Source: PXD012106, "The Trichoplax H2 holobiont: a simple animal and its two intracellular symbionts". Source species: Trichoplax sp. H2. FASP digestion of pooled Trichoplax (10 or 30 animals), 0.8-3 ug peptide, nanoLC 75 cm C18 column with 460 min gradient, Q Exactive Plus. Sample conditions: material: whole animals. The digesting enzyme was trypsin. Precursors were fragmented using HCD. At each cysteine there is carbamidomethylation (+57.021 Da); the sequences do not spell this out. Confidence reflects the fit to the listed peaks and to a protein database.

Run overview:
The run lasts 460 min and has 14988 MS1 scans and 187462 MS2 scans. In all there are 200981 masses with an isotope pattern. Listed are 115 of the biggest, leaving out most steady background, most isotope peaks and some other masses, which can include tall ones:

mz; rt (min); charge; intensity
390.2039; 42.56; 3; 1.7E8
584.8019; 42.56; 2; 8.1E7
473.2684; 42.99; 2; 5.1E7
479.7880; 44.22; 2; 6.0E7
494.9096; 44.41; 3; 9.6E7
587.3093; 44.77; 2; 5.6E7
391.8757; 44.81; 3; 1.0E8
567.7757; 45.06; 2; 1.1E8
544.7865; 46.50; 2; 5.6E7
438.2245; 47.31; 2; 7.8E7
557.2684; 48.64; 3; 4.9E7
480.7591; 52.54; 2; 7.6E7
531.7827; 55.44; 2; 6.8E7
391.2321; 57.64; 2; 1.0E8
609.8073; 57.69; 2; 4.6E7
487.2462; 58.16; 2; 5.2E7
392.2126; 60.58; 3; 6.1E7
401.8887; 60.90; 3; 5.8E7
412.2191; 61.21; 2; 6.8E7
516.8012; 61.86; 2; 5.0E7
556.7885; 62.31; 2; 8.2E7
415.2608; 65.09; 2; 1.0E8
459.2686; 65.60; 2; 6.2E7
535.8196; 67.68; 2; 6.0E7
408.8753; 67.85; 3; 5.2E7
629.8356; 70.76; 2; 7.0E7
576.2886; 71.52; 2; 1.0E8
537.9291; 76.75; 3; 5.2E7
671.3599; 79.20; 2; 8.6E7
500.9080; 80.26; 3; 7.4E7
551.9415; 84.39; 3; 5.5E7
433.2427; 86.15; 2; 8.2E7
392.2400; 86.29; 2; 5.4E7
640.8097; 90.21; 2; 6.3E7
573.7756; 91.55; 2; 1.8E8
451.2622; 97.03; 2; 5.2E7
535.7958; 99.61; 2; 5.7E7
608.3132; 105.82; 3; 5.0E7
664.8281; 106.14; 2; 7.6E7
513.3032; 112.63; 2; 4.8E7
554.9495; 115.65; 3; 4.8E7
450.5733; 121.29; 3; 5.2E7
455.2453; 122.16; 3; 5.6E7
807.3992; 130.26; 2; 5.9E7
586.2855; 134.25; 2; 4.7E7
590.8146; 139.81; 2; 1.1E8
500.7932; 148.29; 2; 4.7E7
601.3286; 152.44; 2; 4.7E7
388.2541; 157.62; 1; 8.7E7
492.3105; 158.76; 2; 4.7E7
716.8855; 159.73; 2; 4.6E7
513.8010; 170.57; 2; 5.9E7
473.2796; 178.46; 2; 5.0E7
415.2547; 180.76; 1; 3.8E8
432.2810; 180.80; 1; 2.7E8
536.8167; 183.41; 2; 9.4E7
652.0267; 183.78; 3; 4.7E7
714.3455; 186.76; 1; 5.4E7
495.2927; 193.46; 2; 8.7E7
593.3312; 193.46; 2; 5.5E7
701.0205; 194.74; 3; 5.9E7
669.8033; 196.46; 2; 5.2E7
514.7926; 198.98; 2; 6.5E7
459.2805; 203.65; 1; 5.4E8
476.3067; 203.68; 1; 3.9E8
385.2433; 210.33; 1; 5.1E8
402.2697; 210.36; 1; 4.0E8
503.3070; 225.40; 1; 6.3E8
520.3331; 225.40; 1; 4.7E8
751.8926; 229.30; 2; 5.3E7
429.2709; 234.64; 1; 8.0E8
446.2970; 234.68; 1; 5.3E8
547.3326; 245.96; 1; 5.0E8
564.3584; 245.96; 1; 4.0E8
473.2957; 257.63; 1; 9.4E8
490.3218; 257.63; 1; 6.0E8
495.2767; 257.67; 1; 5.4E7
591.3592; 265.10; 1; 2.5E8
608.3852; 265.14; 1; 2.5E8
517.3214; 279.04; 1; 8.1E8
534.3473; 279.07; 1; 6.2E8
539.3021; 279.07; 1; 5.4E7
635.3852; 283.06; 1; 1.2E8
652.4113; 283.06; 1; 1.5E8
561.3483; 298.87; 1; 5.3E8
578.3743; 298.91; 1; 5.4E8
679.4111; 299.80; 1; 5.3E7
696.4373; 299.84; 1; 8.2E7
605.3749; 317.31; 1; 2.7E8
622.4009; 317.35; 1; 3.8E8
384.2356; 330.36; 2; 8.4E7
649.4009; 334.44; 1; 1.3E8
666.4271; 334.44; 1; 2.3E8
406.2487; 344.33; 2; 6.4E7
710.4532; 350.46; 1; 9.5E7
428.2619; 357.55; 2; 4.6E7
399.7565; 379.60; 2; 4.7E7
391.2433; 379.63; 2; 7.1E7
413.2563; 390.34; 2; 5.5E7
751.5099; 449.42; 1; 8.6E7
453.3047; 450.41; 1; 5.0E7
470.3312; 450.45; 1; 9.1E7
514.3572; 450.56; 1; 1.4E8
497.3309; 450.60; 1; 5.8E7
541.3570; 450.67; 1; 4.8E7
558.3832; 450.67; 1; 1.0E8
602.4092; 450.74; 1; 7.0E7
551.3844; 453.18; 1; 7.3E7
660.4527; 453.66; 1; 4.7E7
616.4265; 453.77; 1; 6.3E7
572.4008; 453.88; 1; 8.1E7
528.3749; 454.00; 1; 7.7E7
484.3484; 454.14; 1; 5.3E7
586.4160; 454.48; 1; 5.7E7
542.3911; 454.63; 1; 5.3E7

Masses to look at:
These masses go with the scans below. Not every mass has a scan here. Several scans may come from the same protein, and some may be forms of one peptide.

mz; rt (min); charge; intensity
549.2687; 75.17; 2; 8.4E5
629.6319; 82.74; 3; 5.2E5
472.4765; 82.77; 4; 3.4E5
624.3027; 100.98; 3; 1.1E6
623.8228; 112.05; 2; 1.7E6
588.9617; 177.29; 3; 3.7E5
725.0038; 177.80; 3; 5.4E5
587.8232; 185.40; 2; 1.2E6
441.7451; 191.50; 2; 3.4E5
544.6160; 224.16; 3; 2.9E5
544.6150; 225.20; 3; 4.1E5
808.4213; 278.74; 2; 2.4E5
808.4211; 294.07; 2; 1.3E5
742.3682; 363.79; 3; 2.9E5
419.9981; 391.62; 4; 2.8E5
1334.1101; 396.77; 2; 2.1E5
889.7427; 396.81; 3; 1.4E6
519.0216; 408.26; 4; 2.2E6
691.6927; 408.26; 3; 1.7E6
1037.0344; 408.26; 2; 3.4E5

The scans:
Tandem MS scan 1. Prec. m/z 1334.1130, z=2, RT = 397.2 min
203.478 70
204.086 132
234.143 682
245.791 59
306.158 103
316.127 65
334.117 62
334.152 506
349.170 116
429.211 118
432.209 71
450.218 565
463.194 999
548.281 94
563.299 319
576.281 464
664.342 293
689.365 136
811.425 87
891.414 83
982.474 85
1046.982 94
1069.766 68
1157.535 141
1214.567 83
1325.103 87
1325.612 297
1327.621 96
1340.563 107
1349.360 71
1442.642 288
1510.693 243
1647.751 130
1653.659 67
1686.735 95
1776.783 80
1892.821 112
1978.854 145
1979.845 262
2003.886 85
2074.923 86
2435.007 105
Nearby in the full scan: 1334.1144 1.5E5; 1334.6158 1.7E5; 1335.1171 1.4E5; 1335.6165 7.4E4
Interpretation: FWEIISDEHGLDNEGNFTLTDSK, probability 99%
Protein: Tubulin beta chain (TRIADDRAFT_22309, B3RS67, Trichoplax adhaerens)
Fragment annotation:
234.143 y2
349.170 y3
450.218 y4
563.299 y5
664.342 y6
811.425 y7
982.474 y9
1340.563 y12
1510.693 y14
1647.751 y15
1776.783 y16
1978.854 y18
334.152 b2
463.194 b3
576.281 b4
689.365 b5
891.414 b7
1157.535 b9
1214.567 b10
1327.621 b11
1442.642 b12
2003.886 b17
432.209 y4-18
2074.923 y19-17
306.158 a2
548.281 a4
1325.103 prec-18^2+
1325.612 prec-17^2+
316.127 int(WE)
429.211 int(WEI)
1979.845 y18 isotope

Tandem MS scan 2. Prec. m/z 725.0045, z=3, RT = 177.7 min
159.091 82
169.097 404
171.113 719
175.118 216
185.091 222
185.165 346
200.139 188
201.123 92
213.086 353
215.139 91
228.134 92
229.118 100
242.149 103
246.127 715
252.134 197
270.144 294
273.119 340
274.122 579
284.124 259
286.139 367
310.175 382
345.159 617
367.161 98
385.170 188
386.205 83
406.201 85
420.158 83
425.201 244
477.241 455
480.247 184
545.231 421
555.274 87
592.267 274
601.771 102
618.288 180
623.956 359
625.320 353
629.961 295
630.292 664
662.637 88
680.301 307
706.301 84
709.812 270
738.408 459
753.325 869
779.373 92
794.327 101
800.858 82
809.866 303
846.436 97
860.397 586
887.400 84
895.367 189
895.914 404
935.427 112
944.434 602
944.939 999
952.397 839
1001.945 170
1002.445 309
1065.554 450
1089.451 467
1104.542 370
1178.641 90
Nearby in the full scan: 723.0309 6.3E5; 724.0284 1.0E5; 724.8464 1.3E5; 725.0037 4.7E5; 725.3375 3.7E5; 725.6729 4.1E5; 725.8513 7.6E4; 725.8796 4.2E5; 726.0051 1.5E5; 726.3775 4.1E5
Interpretation: GIDPATLSSELHGTSDDASGSR, probability 99%
Protein: Protein phosphatase inhibitor 2 (TRIADDRAFT_63479, B3RKH7, Trichoplax adhaerens)
Fragment annotation:
175.118 y1
406.201 y4
477.241 y5
592.267 y6
794.327 y8
895.367 y9
952.397 y10
1089.451 y11
545.231 y11^2+
601.771 y12^2+
709.812 y14^2+
753.325 y15^2+
809.866 y16^2+
860.397 y17^2+
895.914 y18^2+
944.434 y19^2+
629.961 y19^3+
1001.945 y20^2+
171.113 b2
286.139 b3
555.274 b6
800.858 y16-18^2+
887.400 y18-17^2+
935.427 y19-18^2+
169.097 int(PA)
185.091 int(DP-28)
201.123 int(LS)
213.086 int(DP)
215.139 int(TL)
229.118 int(ID)
252.134 int(PAT-18)
270.144 int(PAT)
284.124 int(DPA)
385.170 int(DPAT)
944.939 y19^2+ isotope
1002.445 y20^2+ isotope
Apparently also in the isolation window: TGNLNNVLTVDYK (2+, m/z 725.88): b3 273.119, y2 310.175, b4 386.205, y3 425.201, y5 625.320, y9 1065.554, y10 1178.641

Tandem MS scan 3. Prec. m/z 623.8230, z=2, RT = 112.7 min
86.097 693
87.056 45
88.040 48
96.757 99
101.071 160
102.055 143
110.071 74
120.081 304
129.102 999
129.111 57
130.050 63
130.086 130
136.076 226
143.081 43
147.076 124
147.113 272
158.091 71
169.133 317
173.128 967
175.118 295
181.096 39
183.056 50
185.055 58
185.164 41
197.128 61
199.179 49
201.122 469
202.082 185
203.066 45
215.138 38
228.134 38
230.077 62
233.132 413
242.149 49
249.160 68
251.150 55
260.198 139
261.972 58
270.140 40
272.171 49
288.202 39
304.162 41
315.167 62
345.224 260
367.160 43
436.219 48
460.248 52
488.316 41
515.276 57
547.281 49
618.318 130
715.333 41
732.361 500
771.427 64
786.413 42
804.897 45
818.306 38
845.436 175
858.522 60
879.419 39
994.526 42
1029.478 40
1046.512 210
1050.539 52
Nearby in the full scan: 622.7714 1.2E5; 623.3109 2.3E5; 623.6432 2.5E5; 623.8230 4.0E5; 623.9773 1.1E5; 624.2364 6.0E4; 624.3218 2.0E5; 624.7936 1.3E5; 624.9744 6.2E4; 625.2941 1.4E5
Interpretation: SLSNLNASDGIR, probability 99%
Protein: 15-hydroxyprostaglandin dehydrogenase [NAD(+)] (TRIADDRAFT_23425, B3RVY4, Trichoplax adhaerens)
Fragment annotation:
175.118 y1
288.202 y2
345.224 y3
460.248 y4
547.281 y5
618.318 y6
732.361 y7
845.436 y8
1046.512 y10
201.122 b2
515.276 b5
158.091 y1-17
715.333 y7-17
270.140 b3-18
173.128 a2
185.055 int(SD-18)
202.082 int(SN)
203.066 int(SD)
228.134 int(NL)
315.167 int(LSN)
86.097 Imm-L/I
87.056 Imm-N
88.040 Imm-D

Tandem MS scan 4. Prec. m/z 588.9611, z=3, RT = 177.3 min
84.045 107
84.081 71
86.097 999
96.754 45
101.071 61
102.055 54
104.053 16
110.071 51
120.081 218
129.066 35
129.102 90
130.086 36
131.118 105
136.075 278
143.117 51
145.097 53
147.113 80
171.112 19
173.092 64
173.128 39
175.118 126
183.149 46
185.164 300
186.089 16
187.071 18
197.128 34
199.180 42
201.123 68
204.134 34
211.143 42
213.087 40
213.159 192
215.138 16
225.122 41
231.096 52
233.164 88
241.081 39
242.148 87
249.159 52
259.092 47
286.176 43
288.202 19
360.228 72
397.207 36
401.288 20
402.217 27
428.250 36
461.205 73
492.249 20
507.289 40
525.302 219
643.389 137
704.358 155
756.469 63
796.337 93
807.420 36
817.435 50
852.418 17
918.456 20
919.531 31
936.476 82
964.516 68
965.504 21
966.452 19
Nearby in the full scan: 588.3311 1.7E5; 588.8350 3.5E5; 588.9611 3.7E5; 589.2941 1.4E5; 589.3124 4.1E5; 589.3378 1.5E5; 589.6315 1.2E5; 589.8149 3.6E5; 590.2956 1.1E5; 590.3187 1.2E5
Interpretation: TAIVTGGAQGIGEQFCR, probability 55%
Protein: 15-hydroxyprostaglandin dehydrogenase [NAD(+)] (TRIADDRAFT_23425, B3RVY4, Trichoplax adhaerens), if the peptide is right
Fragment annotation:
175.118 y1
796.337 y6
966.452 y8
173.092 b2
286.176 b3
525.302 b6-18
145.097 a2
186.089 int(GGA)
84.045 Imm-E-18
86.097 Imm-L/I
101.071 Imm-Q
102.055 Imm-E
120.081 Imm-F
Apparently also in the isolation window: EEYINQLIR (2+, m/z 589.31): b2 259.092, y2 288.202, y3 401.288, y5 643.389, y6 756.469, y7 919.531

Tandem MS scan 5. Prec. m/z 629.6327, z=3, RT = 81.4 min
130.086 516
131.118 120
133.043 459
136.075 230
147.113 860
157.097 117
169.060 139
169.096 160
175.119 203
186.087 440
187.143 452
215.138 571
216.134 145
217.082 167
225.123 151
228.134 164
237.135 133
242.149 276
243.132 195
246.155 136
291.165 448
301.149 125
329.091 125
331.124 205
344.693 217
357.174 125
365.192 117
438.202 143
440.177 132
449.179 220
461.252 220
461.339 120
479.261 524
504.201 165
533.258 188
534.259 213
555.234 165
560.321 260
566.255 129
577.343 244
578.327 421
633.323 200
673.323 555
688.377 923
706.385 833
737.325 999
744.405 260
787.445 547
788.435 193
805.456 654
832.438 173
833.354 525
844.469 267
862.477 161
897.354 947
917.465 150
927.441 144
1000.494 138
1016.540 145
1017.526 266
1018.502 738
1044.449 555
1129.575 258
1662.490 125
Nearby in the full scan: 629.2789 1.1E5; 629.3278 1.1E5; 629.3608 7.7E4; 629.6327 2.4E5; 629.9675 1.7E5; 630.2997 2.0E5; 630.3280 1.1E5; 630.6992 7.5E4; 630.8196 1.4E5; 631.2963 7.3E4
Interpretation: EIVHVQVGQCGNQM[+15.9949]GSK, probability 99%
Protein: Tubulin beta chain (TRIADDRAFT_22309, B3RS67, Trichoplax adhaerens)
Fragment annotation:
147.113 y1
291.165 y3
438.202 y4
566.255 y5
737.325 y7
897.354 y8
449.179 y8^2+
243.132 b2
479.261 b4
578.327 b5
706.385 b6
805.456 b7
862.477 b8
130.086 y1-17
216.134 y2-18
673.323 y7-64
833.354 y8-64
440.177 y8-18^2+
504.201 y9-18^2+
225.123 b2-18
461.252 b4-18
560.321 b5-18
688.377 b6-18
344.693 b6-18^2+
787.445 b7-18
788.435 b7-17
844.469 b8-18
215.138 a2
157.097 int(VG)
186.087 int(GQ)
228.134 int(VQ)
237.135 int(VH)
365.192 int(HVQ)
133.043 Imm-C(cam)

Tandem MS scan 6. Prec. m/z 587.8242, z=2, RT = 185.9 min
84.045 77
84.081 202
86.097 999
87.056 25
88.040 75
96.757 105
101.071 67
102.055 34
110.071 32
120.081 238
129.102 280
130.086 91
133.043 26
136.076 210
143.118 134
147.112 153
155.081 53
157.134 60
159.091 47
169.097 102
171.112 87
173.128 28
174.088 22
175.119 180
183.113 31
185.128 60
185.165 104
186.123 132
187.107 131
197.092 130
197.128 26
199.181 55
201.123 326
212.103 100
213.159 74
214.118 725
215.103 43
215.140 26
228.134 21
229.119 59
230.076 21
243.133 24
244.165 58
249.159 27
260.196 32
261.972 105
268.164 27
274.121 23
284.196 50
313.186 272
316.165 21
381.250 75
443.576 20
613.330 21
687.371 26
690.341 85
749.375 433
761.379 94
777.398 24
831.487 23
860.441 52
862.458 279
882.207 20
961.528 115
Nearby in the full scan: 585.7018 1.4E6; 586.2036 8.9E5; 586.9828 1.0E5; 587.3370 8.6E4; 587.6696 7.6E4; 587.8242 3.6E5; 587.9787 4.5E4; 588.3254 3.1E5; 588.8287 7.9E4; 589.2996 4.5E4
Interpretation: VNVICPAFVR, probability 90%
Protein: 15-hydroxyprostaglandin dehydrogenase [NAD(+)] (TRIADDRAFT_23425, B3RVY4, Trichoplax adhaerens)
Fragment annotation:
175.119 y1
749.375 y6
862.458 y7
961.528 y8
214.118 b2
313.186 b3
197.092 b2-17
186.123 a2
169.097 int(PA)
185.165 int(VI-28)
213.159 int(VI)
274.121 int(IC)
316.165 int(PAF)
86.097 Imm-L/I
87.056 Imm-N
120.081 Imm-F
133.043 Imm-C(cam)

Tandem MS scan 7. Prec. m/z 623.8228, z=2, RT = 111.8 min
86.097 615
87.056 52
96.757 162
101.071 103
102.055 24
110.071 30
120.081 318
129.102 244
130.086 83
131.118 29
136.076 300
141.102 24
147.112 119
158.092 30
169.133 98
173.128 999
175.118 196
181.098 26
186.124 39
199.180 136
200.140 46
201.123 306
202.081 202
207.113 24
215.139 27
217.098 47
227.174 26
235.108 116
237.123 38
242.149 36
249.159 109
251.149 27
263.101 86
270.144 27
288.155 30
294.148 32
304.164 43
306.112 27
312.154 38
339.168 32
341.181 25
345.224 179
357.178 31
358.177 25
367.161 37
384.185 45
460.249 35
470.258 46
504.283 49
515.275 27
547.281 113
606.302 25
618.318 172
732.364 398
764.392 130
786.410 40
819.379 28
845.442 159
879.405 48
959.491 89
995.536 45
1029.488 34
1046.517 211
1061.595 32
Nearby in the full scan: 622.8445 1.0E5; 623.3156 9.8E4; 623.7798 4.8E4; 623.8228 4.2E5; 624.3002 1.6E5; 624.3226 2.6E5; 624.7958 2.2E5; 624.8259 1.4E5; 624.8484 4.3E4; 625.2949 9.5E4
Same precursor as scan 3. The peaks in common include scan 3's y1, y3, y4, y5, y6, y7, y8 and y10.
Interpretation: SLSNLNASDGIR, probability 99%
Protein: 15-hydroxyprostaglandin dehydrogenase [NAD(+)] (TRIADDRAFT_23425, B3RVY4, Trichoplax adhaerens)
Fragment annotation:
175.118 y1
345.224 y3
460.249 y4
547.281 y5
618.318 y6
732.364 y7
845.442 y8
959.491 y9
1046.517 y10
201.123 b2
288.155 b3
515.275 b5
158.092 y1-17
1029.488 y10-17
270.144 b3-18
384.185 b4-18
173.128 a2
202.081 int(SN)
86.097 Imm-L/I
87.056 Imm-N

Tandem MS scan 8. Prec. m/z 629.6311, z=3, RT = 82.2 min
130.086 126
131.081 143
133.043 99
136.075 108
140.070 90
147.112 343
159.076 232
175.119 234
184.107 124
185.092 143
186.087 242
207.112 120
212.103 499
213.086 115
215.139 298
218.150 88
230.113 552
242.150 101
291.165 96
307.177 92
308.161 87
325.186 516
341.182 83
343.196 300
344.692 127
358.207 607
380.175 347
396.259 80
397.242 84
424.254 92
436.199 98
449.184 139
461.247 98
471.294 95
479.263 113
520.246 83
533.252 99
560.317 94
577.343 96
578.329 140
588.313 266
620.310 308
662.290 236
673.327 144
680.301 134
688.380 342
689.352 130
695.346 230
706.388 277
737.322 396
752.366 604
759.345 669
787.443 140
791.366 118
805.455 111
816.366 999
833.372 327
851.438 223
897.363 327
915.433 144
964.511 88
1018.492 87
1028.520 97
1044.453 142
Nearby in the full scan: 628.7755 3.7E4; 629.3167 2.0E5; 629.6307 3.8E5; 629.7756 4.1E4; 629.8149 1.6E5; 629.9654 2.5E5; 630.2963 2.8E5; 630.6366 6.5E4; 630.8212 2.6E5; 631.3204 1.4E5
Same precursor as scan 5. Recurring here: scan 5's b5, b6, b7, y1, y3, y7, y8 and y8^2+.
Interpretation: EIVHVQVGQCGNQM[+15.9949]GSK, probability 99%
Protein: Tubulin beta chain (TRIADDRAFT_22309, B3RS67, Trichoplax adhaerens)
Fragment annotation:
147.112 y1
291.165 y3
680.301 y6
737.322 y7
897.363 y8
449.184 y8^2+
479.263 b4
578.329 b5
706.388 b6
805.455 b7
130.086 y1-17
662.290 y6-18
673.327 y7-64
461.247 b4-18
560.317 b5-18
688.380 b6-18
344.692 b6-18^2+
787.443 b7-18
215.139 a2
133.043 Imm-C(cam)

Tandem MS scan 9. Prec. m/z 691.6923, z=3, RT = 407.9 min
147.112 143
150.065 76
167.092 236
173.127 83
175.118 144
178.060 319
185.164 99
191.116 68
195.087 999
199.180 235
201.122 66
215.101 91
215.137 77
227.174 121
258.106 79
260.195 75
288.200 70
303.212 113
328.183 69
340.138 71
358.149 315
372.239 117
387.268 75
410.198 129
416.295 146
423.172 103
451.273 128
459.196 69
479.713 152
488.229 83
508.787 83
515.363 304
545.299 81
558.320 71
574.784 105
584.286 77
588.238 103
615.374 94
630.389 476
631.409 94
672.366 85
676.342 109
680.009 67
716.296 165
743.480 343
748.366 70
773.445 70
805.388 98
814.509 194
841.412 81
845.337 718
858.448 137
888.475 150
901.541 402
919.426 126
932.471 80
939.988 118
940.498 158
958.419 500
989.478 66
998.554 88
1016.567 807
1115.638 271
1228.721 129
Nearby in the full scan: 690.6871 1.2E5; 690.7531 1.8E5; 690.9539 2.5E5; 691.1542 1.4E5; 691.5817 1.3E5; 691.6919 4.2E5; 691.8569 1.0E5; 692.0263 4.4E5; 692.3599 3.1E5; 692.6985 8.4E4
Interpretation: GHYTEGAELVDSALDVIRK, probability 99%
Protein: Tubulin beta chain (TRIADDRAFT_22309, B3RS67, Trichoplax adhaerens)
Fragment annotation:
147.112 y1
303.212 y2
416.295 y3
515.363 y4
630.389 y5
372.239 y6^2+
814.509 y7
901.541 y8
451.273 y8^2+
1016.567 y9
508.787 y9^2+
1115.638 y10
558.320 y10^2+
1228.721 y11
939.988 y17^2+
195.087 b2
358.149 b3
459.196 b4
588.238 b5
716.296 b7
845.337 b8
423.172 b8^2+
958.419 b9
479.713 b9^2+
998.554 y9-18
340.138 b3-18
167.092 a2
215.101 int(VD)
258.106 int(EGA)
328.183 int(LVD)

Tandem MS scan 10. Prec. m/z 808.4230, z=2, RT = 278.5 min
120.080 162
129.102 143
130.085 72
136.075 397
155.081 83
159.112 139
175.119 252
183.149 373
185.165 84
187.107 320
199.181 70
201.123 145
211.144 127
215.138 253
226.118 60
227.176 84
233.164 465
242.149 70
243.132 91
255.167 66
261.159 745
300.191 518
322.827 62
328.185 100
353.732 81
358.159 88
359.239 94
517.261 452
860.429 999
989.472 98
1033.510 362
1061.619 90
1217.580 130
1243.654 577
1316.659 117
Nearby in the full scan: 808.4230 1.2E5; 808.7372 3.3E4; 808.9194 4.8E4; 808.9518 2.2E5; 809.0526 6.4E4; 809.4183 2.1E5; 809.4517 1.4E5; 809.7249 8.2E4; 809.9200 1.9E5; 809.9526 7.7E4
Interpretation: SVLVDLEPGTMDAIR, probability 99%
Protein: Tubulin beta chain (TRIADDRAFT_22309, B3RS67, Trichoplax adhaerens)
Fragment annotation:
175.119 y1
359.239 y3
860.429 y8
989.472 y9
1217.580 y11
1316.659 y12
187.107 b2
300.191 b3
159.112 a2
328.185 int(LVD)
358.159 int(DLE)

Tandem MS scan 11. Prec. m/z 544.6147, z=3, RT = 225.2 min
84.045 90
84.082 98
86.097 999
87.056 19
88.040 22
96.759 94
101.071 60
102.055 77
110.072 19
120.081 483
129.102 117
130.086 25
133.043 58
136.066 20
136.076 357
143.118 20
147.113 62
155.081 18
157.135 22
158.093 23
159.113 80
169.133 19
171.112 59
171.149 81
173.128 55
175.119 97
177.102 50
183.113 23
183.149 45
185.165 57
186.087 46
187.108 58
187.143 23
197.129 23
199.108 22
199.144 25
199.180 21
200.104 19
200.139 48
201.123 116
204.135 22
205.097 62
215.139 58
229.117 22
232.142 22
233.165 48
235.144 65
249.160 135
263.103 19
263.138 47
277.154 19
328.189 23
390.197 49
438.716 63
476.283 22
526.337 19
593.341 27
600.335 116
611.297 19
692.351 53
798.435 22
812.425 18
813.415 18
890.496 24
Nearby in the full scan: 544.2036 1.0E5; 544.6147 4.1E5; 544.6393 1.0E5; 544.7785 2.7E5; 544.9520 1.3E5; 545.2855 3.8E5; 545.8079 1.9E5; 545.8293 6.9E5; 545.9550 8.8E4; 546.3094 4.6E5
Interpretation: SVLVDLEPGTM[+15.9949]DAIR, probability 85%
Protein: Tubulin beta chain (TRIADDRAFT_22309, B3RS67, Trichoplax adhaerens)
Fragment annotation:
175.119 y1
390.197 y7^2+
438.716 y8^2+
187.108 b2
158.093 y1-17
812.425 y8-64
159.113 a2
328.189 int(LVD)
84.045 Imm-E-18
86.097 Imm-L/I
88.040 Imm-D
102.055 Imm-E

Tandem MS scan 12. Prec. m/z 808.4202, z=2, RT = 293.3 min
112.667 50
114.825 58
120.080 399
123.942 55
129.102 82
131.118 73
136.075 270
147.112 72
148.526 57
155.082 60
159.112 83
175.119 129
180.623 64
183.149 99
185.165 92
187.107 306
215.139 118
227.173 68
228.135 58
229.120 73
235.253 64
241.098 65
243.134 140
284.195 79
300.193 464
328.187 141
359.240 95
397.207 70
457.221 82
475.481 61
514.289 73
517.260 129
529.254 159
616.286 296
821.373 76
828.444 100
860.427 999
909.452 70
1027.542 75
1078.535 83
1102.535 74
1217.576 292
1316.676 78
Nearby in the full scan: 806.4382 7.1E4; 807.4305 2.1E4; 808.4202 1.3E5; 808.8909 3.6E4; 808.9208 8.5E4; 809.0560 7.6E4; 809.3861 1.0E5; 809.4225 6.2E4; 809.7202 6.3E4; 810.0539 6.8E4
The same precursor as scan 10, but 15 min later. The peaks in common include that scan's b2, b3, y1, y3, y8, y11 and y12.
Interpretation: SVLVDLEPGTMDAIR, probability 99%
Protein: Tubulin beta chain (TRIADDRAFT_22309, B3RS67, Trichoplax adhaerens)
Fragment annotation:
175.119 y1
359.240 y3
860.427 y8
1102.535 y10
1217.576 y11
1316.676 y12
187.107 b2
300.193 b3
514.289 b5
159.112 a2
155.082 int(PG)
215.139 int(LE-28)
229.120 int(DL)
243.134 int(LE)
328.187 int(LVD)
397.207 int(LEPG)

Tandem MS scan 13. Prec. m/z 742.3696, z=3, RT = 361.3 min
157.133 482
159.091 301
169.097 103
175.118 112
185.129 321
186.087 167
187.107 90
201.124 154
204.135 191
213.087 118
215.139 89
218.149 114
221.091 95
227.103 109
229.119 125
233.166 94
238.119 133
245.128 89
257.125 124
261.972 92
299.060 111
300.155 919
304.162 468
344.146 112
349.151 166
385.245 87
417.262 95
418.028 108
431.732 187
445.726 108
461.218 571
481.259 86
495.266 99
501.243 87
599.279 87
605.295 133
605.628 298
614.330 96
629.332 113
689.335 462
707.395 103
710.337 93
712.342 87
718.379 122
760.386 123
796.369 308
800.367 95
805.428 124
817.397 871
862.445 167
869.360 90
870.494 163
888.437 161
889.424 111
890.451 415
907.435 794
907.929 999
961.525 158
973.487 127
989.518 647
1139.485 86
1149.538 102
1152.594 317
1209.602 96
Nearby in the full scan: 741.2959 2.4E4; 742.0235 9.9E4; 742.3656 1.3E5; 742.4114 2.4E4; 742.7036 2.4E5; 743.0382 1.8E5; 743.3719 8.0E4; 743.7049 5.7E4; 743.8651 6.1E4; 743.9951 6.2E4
Interpretation: LFRPDNFVYGQAGAGNNWAK, probability 99%
Protein: Tubulin beta chain (TRIADDRAFT_22309, B3RS67, Trichoplax adhaerens)
Fragment annotation:
218.149 y2
689.335 y6
760.386 y7
817.397 y8
888.437 y9
417.262 b3
629.332 b5
890.451 b7
445.726 b7^2+
989.518 b8
495.266 b8^2+
1152.594 b9
1209.602 b10
605.295 b10^2+
201.124 y2-17
501.243 y4-17
800.367 y8-17
233.166 a2
961.525 a8
186.087 int(GAG)
257.125 int(GQA)
349.151 int(YGQ)
159.091 Imm-W

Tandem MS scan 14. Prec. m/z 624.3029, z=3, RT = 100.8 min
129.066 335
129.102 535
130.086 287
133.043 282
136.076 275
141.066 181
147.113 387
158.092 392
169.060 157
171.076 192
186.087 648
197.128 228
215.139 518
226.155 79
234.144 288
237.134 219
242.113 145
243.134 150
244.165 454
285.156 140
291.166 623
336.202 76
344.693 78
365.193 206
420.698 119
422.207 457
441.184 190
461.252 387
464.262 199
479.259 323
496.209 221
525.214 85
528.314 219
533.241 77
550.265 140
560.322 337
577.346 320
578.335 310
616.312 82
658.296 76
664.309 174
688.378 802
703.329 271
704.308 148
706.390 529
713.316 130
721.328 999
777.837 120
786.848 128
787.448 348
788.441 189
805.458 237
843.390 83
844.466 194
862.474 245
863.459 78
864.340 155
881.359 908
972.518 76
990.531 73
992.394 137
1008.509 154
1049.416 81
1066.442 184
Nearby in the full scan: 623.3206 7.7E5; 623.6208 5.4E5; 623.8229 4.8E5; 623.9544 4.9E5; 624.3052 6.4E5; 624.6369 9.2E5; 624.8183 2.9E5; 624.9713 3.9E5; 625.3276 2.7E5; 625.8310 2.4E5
Compared with scan 8, the neutral mass is about 15.98 Da lighter. Recurring here: that scan's b4, b5, b6, b7, y1 and y3. Moved by the same mass, divided by the ion's charge: scan 8's y6 to 664.309, y7 to 721.328, y8 to 881.359, y8^2+ to 441.184.
Interpretation: EIVHVQVGQCGNQMGSK, probability 99%
Protein: Tubulin beta chain (TRIADDRAFT_22309, B3RS67, Trichoplax adhaerens)
Fragment annotation:
147.113 y1
234.144 y2
291.166 y3
422.207 y4
550.265 y5
664.309 y6
721.328 y7
881.359 y8
441.184 y8^2+
1066.442 y10
243.134 b2
479.259 b4
578.335 b5
706.390 b6
805.458 b7
862.474 b8
990.531 b9
129.102 y1-18
130.086 y1-17
533.241 y5-17
704.308 y7-17
864.340 y8-17
992.394 y9-17
496.209 y9-18^2+
1049.416 y10-17
525.214 y10-17^2+
461.252 b4-18
560.322 b5-18
688.378 b6-18
344.693 b6-18^2+
787.448 b7-18
844.466 b8-18
972.518 b9-18
215.139 a2
158.092 int(GQ-28)
186.087 int(GQ)
237.134 int(VH)
285.156 int(QVG)
336.202 int(VHV)
365.193 int(HVQ)
464.262 int(VHVQ)
133.043 Imm-C(cam)

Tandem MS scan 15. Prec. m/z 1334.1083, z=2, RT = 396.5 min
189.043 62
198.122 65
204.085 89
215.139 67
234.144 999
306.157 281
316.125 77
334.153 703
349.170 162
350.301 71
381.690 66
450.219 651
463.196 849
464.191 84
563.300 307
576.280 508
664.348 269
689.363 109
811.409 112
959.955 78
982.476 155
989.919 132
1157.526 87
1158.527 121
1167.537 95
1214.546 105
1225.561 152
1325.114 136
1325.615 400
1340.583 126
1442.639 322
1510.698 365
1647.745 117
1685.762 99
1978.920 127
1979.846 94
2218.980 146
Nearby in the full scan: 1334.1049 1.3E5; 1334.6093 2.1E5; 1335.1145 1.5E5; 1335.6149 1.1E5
Same precursor as scan 1. Recurring here: scan 1's y4, y5, y6, y7, y9, y12, y14 and y15.
Interpretation: FWEIISDEHGLDNEGNFTLTDSK, probability 99%
Protein: Tubulin beta chain (TRIADDRAFT_22309, B3RS67, Trichoplax adhaerens)
Fragment annotation:
234.144 y2
349.170 y3
450.219 y4
563.300 y5
664.348 y6
811.409 y7
982.476 y9
1225.561 y11
1340.583 y12
1510.698 y14
1647.745 y15
989.919 y18^2+
1167.537 y21^2+
334.153 b2
463.196 b3
576.280 b4
689.363 b5
1157.526 b9
1214.546 b10
1442.639 b12
1685.762 b14
1158.527 y21-18^2+
306.157 a2
1325.114 prec-18^2+
1325.615 prec-17^2+
215.139 int(TL)
316.125 int(WE)

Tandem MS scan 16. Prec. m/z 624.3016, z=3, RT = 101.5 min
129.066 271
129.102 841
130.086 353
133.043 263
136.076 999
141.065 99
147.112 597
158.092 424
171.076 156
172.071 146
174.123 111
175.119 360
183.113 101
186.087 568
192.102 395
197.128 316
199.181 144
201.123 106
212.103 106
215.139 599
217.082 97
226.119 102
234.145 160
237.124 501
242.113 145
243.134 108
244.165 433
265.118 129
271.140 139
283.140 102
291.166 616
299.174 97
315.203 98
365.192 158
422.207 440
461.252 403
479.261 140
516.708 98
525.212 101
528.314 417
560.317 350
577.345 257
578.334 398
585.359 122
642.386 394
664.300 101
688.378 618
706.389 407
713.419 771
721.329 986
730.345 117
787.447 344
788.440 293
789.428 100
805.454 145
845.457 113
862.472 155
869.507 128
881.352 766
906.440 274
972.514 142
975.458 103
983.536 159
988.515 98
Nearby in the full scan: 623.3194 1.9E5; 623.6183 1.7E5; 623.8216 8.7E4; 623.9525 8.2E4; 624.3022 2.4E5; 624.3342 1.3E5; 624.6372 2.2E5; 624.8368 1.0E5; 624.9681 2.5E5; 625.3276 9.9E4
The same precursor as scan 14. The peaks in common include that scan's b8, y1, y2, y3, y4, y6, y7 and y8.
Interpretation: EIVHVQVGQCGNQMGSK, probability 99%
Protein: Tubulin beta chain (TRIADDRAFT_22309, B3RS67, Trichoplax adhaerens)
Fragment annotation:
147.112 y1
234.145 y2
291.166 y3
422.207 y4
664.300 y6
721.329 y7
881.352 y8
243.134 b2
479.261 b4
578.334 b5
706.389 b6
805.454 b7
862.472 b8
129.102 y1-18
130.086 y1-17
525.212 y10-17^2+
461.252 b4-18
560.317 b5-18
688.378 b6-18
787.447 b7-18
788.440 b7-17
845.457 b8-17
972.514 b9-18
215.139 a2
158.092 int(GQ-28)
172.071 int(GN)
186.087 int(GQ)
365.192 int(HVQ)
133.043 Imm-C(cam)

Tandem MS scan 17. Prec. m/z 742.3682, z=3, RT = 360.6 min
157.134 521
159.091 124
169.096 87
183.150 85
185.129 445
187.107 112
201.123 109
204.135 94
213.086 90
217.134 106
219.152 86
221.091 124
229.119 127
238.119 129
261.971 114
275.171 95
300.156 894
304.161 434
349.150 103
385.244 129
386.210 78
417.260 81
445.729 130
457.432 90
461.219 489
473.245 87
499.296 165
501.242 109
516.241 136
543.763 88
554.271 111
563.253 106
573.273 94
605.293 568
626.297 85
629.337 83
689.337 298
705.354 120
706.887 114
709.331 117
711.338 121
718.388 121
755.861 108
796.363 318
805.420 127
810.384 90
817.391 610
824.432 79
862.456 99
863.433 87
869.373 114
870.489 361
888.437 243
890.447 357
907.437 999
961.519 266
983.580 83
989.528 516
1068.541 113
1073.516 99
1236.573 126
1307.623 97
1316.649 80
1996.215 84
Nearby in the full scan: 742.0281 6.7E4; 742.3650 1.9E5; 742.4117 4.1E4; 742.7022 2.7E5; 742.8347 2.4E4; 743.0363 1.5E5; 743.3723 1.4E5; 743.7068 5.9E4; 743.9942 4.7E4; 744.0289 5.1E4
The same precursor as scan 13. Shared peaks include that scan's b3, b5, b7, b7^2+, b8, y6, y8 and y9.
Interpretation: LFRPDNFVYGQAGAGNNWAK, probability 90%
Protein: Tubulin beta chain (TRIADDRAFT_22309, B3RS67, Trichoplax adhaerens)
Fragment annotation:
689.337 y6
817.391 y8
888.437 y9
1073.516 y11
1236.573 y12
417.260 b3
629.337 b5
890.447 b7
445.729 b7^2+
989.528 b8
201.123 y2-17
501.242 y4-17
862.456 a7
961.519 a8
349.150 int(YGQ)
159.091 Imm-W

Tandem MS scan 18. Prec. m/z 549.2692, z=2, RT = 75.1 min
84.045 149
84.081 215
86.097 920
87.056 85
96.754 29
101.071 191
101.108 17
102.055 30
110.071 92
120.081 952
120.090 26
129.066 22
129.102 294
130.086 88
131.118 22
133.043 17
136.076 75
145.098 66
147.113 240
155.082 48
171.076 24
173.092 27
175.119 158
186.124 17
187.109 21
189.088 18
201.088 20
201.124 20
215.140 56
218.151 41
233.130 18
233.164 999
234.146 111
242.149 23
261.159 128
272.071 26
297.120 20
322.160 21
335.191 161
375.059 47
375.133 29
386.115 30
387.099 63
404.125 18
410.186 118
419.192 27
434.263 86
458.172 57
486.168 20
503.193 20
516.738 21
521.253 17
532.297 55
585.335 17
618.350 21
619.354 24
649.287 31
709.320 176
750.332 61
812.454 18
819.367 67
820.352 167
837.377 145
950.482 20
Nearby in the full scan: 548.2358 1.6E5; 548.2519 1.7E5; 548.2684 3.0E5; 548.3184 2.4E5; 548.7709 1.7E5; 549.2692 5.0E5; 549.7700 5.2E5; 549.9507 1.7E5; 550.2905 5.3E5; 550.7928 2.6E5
Interpretation: FIQCDVTSK, probability 99%
Protein: 15-hydroxyprostaglandin dehydrogenase [NAD(+)] (TRIADDRAFT_23425, B3RVY4, Trichoplax adhaerens)
Fragment annotation:
147.113 y1
234.146 y2
335.191 y3
434.263 y4
709.320 y6
837.377 y7
419.192 y7^2+
261.159 b2
129.102 y1-18
130.086 y1-17
819.367 y7-18
820.352 y7-17
410.186 y7-18^2+
233.164 a2
171.076 int(TS-18)
189.088 int(TS)
201.124 int(VT)
242.149 int(IQ)
375.133 int(CDV)
404.125 int(QCD)
503.193 int(QCDV)
84.045 Imm-Q-17
84.081 Imm-K-17
86.097 Imm-L/I
101.071 Imm-Q
101.108 Imm-K
120.081 Imm-F
133.043 Imm-C(cam)

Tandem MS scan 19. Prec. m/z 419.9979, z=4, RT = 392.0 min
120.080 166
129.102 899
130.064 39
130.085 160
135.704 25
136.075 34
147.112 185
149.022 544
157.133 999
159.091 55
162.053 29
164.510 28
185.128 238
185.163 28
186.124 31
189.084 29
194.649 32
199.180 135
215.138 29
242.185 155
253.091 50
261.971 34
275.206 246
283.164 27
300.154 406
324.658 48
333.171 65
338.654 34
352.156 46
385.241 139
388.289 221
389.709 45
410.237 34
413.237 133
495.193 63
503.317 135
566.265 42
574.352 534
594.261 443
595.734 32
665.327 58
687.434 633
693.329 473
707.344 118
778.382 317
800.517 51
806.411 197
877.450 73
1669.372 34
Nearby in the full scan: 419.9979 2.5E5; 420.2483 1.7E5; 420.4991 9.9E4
Interpretation: ALVDHGANVIIADLKK, probability 98%
Protein: 15-hydroxyprostaglandin dehydrogenase [NAD(+)] (TRIADDRAFT_23425, B3RVY4, Trichoplax adhaerens)
Fragment annotation:
147.112 y1
275.206 y2
388.289 y3
194.649 y3^2+
503.317 y4
574.352 y5
687.434 y6
800.517 y7
185.128 b2
778.382 b8
877.450 b9
129.102 y1-18
130.085 y1-17
157.133 a2
242.185 int(LK)
253.091 int(DH)
300.154 int(IAD)
352.156 int(VDH)
413.237 int(IIAD)

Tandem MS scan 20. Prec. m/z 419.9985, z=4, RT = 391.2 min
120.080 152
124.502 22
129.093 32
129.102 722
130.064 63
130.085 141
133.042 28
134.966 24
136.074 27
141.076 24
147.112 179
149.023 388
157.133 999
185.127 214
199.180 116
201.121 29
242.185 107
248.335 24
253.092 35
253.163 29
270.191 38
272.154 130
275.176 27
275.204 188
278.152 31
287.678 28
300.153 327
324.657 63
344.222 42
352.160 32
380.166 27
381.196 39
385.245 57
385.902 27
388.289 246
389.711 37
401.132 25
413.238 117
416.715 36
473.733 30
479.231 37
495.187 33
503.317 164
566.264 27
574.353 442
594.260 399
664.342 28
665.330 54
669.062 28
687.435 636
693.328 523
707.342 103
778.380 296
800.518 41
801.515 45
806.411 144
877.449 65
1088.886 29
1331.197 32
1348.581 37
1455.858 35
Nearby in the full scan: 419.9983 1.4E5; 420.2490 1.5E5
The same precursor as scan 19. Recurring here: that scan's b9, y1, y2, y3, y4, y5, y6 and y7.
Interpretation: ALVDHGANVIIADLKK, probability 99%
Protein: 15-hydroxyprostaglandin dehydrogenase [NAD(+)] (TRIADDRAFT_23425, B3RVY4, Trichoplax adhaerens)
Fragment annotation:
147.112 y1
275.204 y2
388.289 y3
503.317 y4
574.353 y5
287.678 y5^2+
687.435 y6
344.222 y6^2+
800.518 y7
185.127 b2
664.342 b7
778.380 b8
877.449 b9
129.102 y1-18
130.085 y1-17
157.133 a2
242.185 int(LK)
253.092 int(DH)
300.153 int(IAD)
352.160 int(VDH)
380.166 int(HGAN)
413.238 int(IIAD)

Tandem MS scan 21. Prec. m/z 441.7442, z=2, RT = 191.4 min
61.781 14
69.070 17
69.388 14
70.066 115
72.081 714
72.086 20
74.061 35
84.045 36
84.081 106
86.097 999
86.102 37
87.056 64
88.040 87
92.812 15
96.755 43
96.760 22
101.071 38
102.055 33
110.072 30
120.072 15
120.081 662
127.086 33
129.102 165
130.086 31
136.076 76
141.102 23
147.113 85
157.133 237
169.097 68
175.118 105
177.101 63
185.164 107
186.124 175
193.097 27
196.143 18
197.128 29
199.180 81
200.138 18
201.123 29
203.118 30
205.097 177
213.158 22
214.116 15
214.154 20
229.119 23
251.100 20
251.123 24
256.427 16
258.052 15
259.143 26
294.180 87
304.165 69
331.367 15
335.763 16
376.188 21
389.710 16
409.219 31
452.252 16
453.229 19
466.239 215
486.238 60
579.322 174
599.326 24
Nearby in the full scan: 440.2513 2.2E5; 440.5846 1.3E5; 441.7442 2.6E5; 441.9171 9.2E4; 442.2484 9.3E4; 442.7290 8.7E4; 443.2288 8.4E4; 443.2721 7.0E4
Interpretation: FGVLGFSR, probability 55%
Protein: 15-hydroxyprostaglandin dehydrogenase [NAD(+)] (TRIADDRAFT_23425, B3RVY4, Trichoplax adhaerens), if the peptide is right
Fragment annotation:
175.118 y1
409.219 y3
466.239 y4
579.322 y5
205.097 b2
304.165 b3
177.101 a2
185.164 int(VL-28)
213.158 int(VL)
72.081 Imm-V
86.097 Imm-L/I
120.081 Imm-F

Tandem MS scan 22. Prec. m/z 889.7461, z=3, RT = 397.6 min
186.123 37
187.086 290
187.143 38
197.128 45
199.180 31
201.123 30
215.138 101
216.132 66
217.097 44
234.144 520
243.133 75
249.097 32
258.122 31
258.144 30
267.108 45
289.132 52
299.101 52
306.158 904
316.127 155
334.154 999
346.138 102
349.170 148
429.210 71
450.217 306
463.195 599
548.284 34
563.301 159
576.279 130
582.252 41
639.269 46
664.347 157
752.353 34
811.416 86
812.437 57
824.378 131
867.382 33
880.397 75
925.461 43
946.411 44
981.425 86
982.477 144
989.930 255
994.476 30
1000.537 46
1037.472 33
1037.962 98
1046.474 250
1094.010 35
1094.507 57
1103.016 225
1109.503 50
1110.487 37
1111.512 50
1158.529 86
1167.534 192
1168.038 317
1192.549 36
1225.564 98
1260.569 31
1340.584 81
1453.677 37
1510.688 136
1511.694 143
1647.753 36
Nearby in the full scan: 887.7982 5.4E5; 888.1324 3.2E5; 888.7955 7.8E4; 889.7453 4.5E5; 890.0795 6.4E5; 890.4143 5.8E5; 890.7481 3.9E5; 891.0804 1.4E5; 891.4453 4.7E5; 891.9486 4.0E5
Same neutral mass as scan 1, in a different charge state and at about the same time. The peaks in common include scan 1's y4, y5, y6, y7, y9, y12, y14 and y15.
Interpretation: FWEIISDEHGLDNEGNFTLTDSK, probability 99%
Protein: Tubulin beta chain (TRIADDRAFT_22309, B3RS67, Trichoplax adhaerens)
Fragment annotation:
234.144 y2
349.170 y3
450.217 y4
563.301 y5
664.347 y6
811.416 y7
925.461 y8
982.477 y9
1111.512 y10
1225.564 y11
1340.584 y12
1453.677 y13
1510.688 y14
1647.753 y15
824.378 y15^2+
946.411 y17^2+
989.930 y18^2+
1046.474 y19^2+
1103.016 y20^2+
1167.534 y21^2+
1260.569 y22^2+
334.154 b2
463.195 b3
576.279 b4
1109.503 b19^2+
216.132 y2-18
217.097 y4-17^2+
981.425 y18-17^2+
1037.472 y19-18^2+
1037.962 y19-17^2+
1094.010 y20-18^2+
1158.529 y21-18^2+
306.158 a2
548.284 a4
187.143 int(TL-28)
197.128 int(TL-18)
201.123 int(IS)
215.138 int(TL)
243.133 int(EI)
249.097 int(EH-18)
267.108 int(EH)
316.127 int(WE)
429.210 int(WEI)
1094.507 y20-18^2+ isotope
1168.038 y21^2+ isotope
1511.694 y14 isotope

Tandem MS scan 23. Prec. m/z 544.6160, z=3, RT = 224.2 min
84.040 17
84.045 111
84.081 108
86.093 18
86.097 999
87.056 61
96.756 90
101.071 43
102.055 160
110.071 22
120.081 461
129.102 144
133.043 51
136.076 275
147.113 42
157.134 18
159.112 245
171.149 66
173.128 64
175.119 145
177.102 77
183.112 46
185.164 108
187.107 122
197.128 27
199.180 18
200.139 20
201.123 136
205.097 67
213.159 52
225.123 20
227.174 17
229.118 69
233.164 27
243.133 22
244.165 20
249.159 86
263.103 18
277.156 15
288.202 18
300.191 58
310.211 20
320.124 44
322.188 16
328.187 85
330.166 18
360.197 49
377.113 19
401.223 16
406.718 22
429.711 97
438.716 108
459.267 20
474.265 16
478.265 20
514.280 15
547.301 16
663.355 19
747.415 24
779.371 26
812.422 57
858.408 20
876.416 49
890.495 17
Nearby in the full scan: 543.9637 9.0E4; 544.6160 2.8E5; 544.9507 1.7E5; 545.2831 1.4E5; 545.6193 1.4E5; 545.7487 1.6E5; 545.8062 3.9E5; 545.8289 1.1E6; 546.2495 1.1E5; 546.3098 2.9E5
The same precursor as scan 11. The peaks in common include scan 11's b2, y1 and y8^2+.
Interpretation: SVLVDLEPGTM[+15.9949]DAIR, probability 99%
Protein: Tubulin beta chain (TRIADDRAFT_22309, B3RS67, Trichoplax adhaerens)
Fragment annotation:
175.119 y1
288.202 y2
474.265 y4
779.371 y7
876.416 y8
438.716 y8^2+
187.107 b2
300.191 b3
514.280 b5
812.422 y8-64
858.408 y8-18
406.718 y8-64^2+
429.711 y8-18^2+
159.112 a2
328.187 int(LVD)
84.045 Imm-E-18
86.097 Imm-L/I
102.055 Imm-E

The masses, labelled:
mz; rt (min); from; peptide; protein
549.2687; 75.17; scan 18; FIQCDVTSK; 15-hydroxyprostaglandin dehydrogenase [NAD(+)] (B3RVY4)
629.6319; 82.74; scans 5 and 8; EIVHVQVGQCGNQM[+15.9949]GSK; Tubulin beta chain (B3RS67)
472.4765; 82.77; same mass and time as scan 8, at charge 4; EIVHVQVGQCGNQM[+15.9949]GSK; Tubulin beta chain (B3RS67)
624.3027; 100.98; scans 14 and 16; EIVHVQVGQCGNQMGSK; Tubulin beta chain (B3RS67)
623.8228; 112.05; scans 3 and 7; SLSNLNASDGIR; 15-hydroxyprostaglandin dehydrogenase [NAD(+)] (B3RVY4)
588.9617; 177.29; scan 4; TAIVTGGAQGIGEQFCR (uncertain); 15-hydroxyprostaglandin dehydrogenase [NAD(+)] (B3RVY4), if the peptide is right
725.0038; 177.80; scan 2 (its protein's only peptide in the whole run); GIDPATLSSELHGTSDDASGSR; Protein phosphatase inhibitor 2 (B3RKH7) (rests on one peptide)
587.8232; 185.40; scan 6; VNVICPAFVR; 15-hydroxyprostaglandin dehydrogenase [NAD(+)] (B3RVY4)
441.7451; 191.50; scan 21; FGVLGFSR (uncertain); 15-hydroxyprostaglandin dehydrogenase [NAD(+)] (B3RVY4), if the peptide is right
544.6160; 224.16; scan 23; SVLVDLEPGTM[+15.9949]DAIR; Tubulin beta chain (B3RS67)
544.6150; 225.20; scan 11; SVLVDLEPGTM[+15.9949]DAIR; Tubulin beta chain (B3RS67)
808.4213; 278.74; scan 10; SVLVDLEPGTMDAIR; Tubulin beta chain (B3RS67)
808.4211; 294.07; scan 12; SVLVDLEPGTMDAIR; Tubulin beta chain (B3RS67)
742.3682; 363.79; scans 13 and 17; LFRPDNFVYGQAGAGNNWAK; Tubulin beta chain (B3RS67)
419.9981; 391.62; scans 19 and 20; ALVDHGANVIIADLKK; 15-hydroxyprostaglandin dehydrogenase [NAD(+)] (B3RVY4)
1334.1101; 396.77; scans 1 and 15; FWEIISDEHGLDNEGNFTLTDSK; Tubulin beta chain (B3RS67)
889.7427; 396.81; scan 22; FWEIISDEHGLDNEGNFTLTDSK; Tubulin beta chain (B3RS67)
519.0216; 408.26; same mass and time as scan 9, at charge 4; GHYTEGAELVDSALDVIRK; Tubulin beta chain (B3RS67)
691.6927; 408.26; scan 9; GHYTEGAELVDSALDVIRK; Tubulin beta chain (B3RS67)
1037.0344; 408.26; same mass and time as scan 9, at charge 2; GHYTEGAELVDSALDVIRK; Tubulin beta chain (B3RS67)

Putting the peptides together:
- Scans 1, 5, 8, 9, 10, 11, 12, 13, 14, 15, 16, 17, 22 and 23: 5 peptides of Tubulin beta chain (TRIADDRAFT_22309, B3RS67, Trichoplax adhaerens). These scans cover residues 3-42, 66-80 and 87-125 of its 450 residues.
- Scans 3, 6, 7, 18, 19 and 20: 4 peptides of 15-hydroxyprostaglandin dehydrogenase [NAD(+)] (TRIADDRAFT_23425, B3RVY4, Trichoplax adhaerens). These scans cover residues 24-39, 60-68 and 164-185 of its 254 residues. Scans 4 and 21 may belong here too.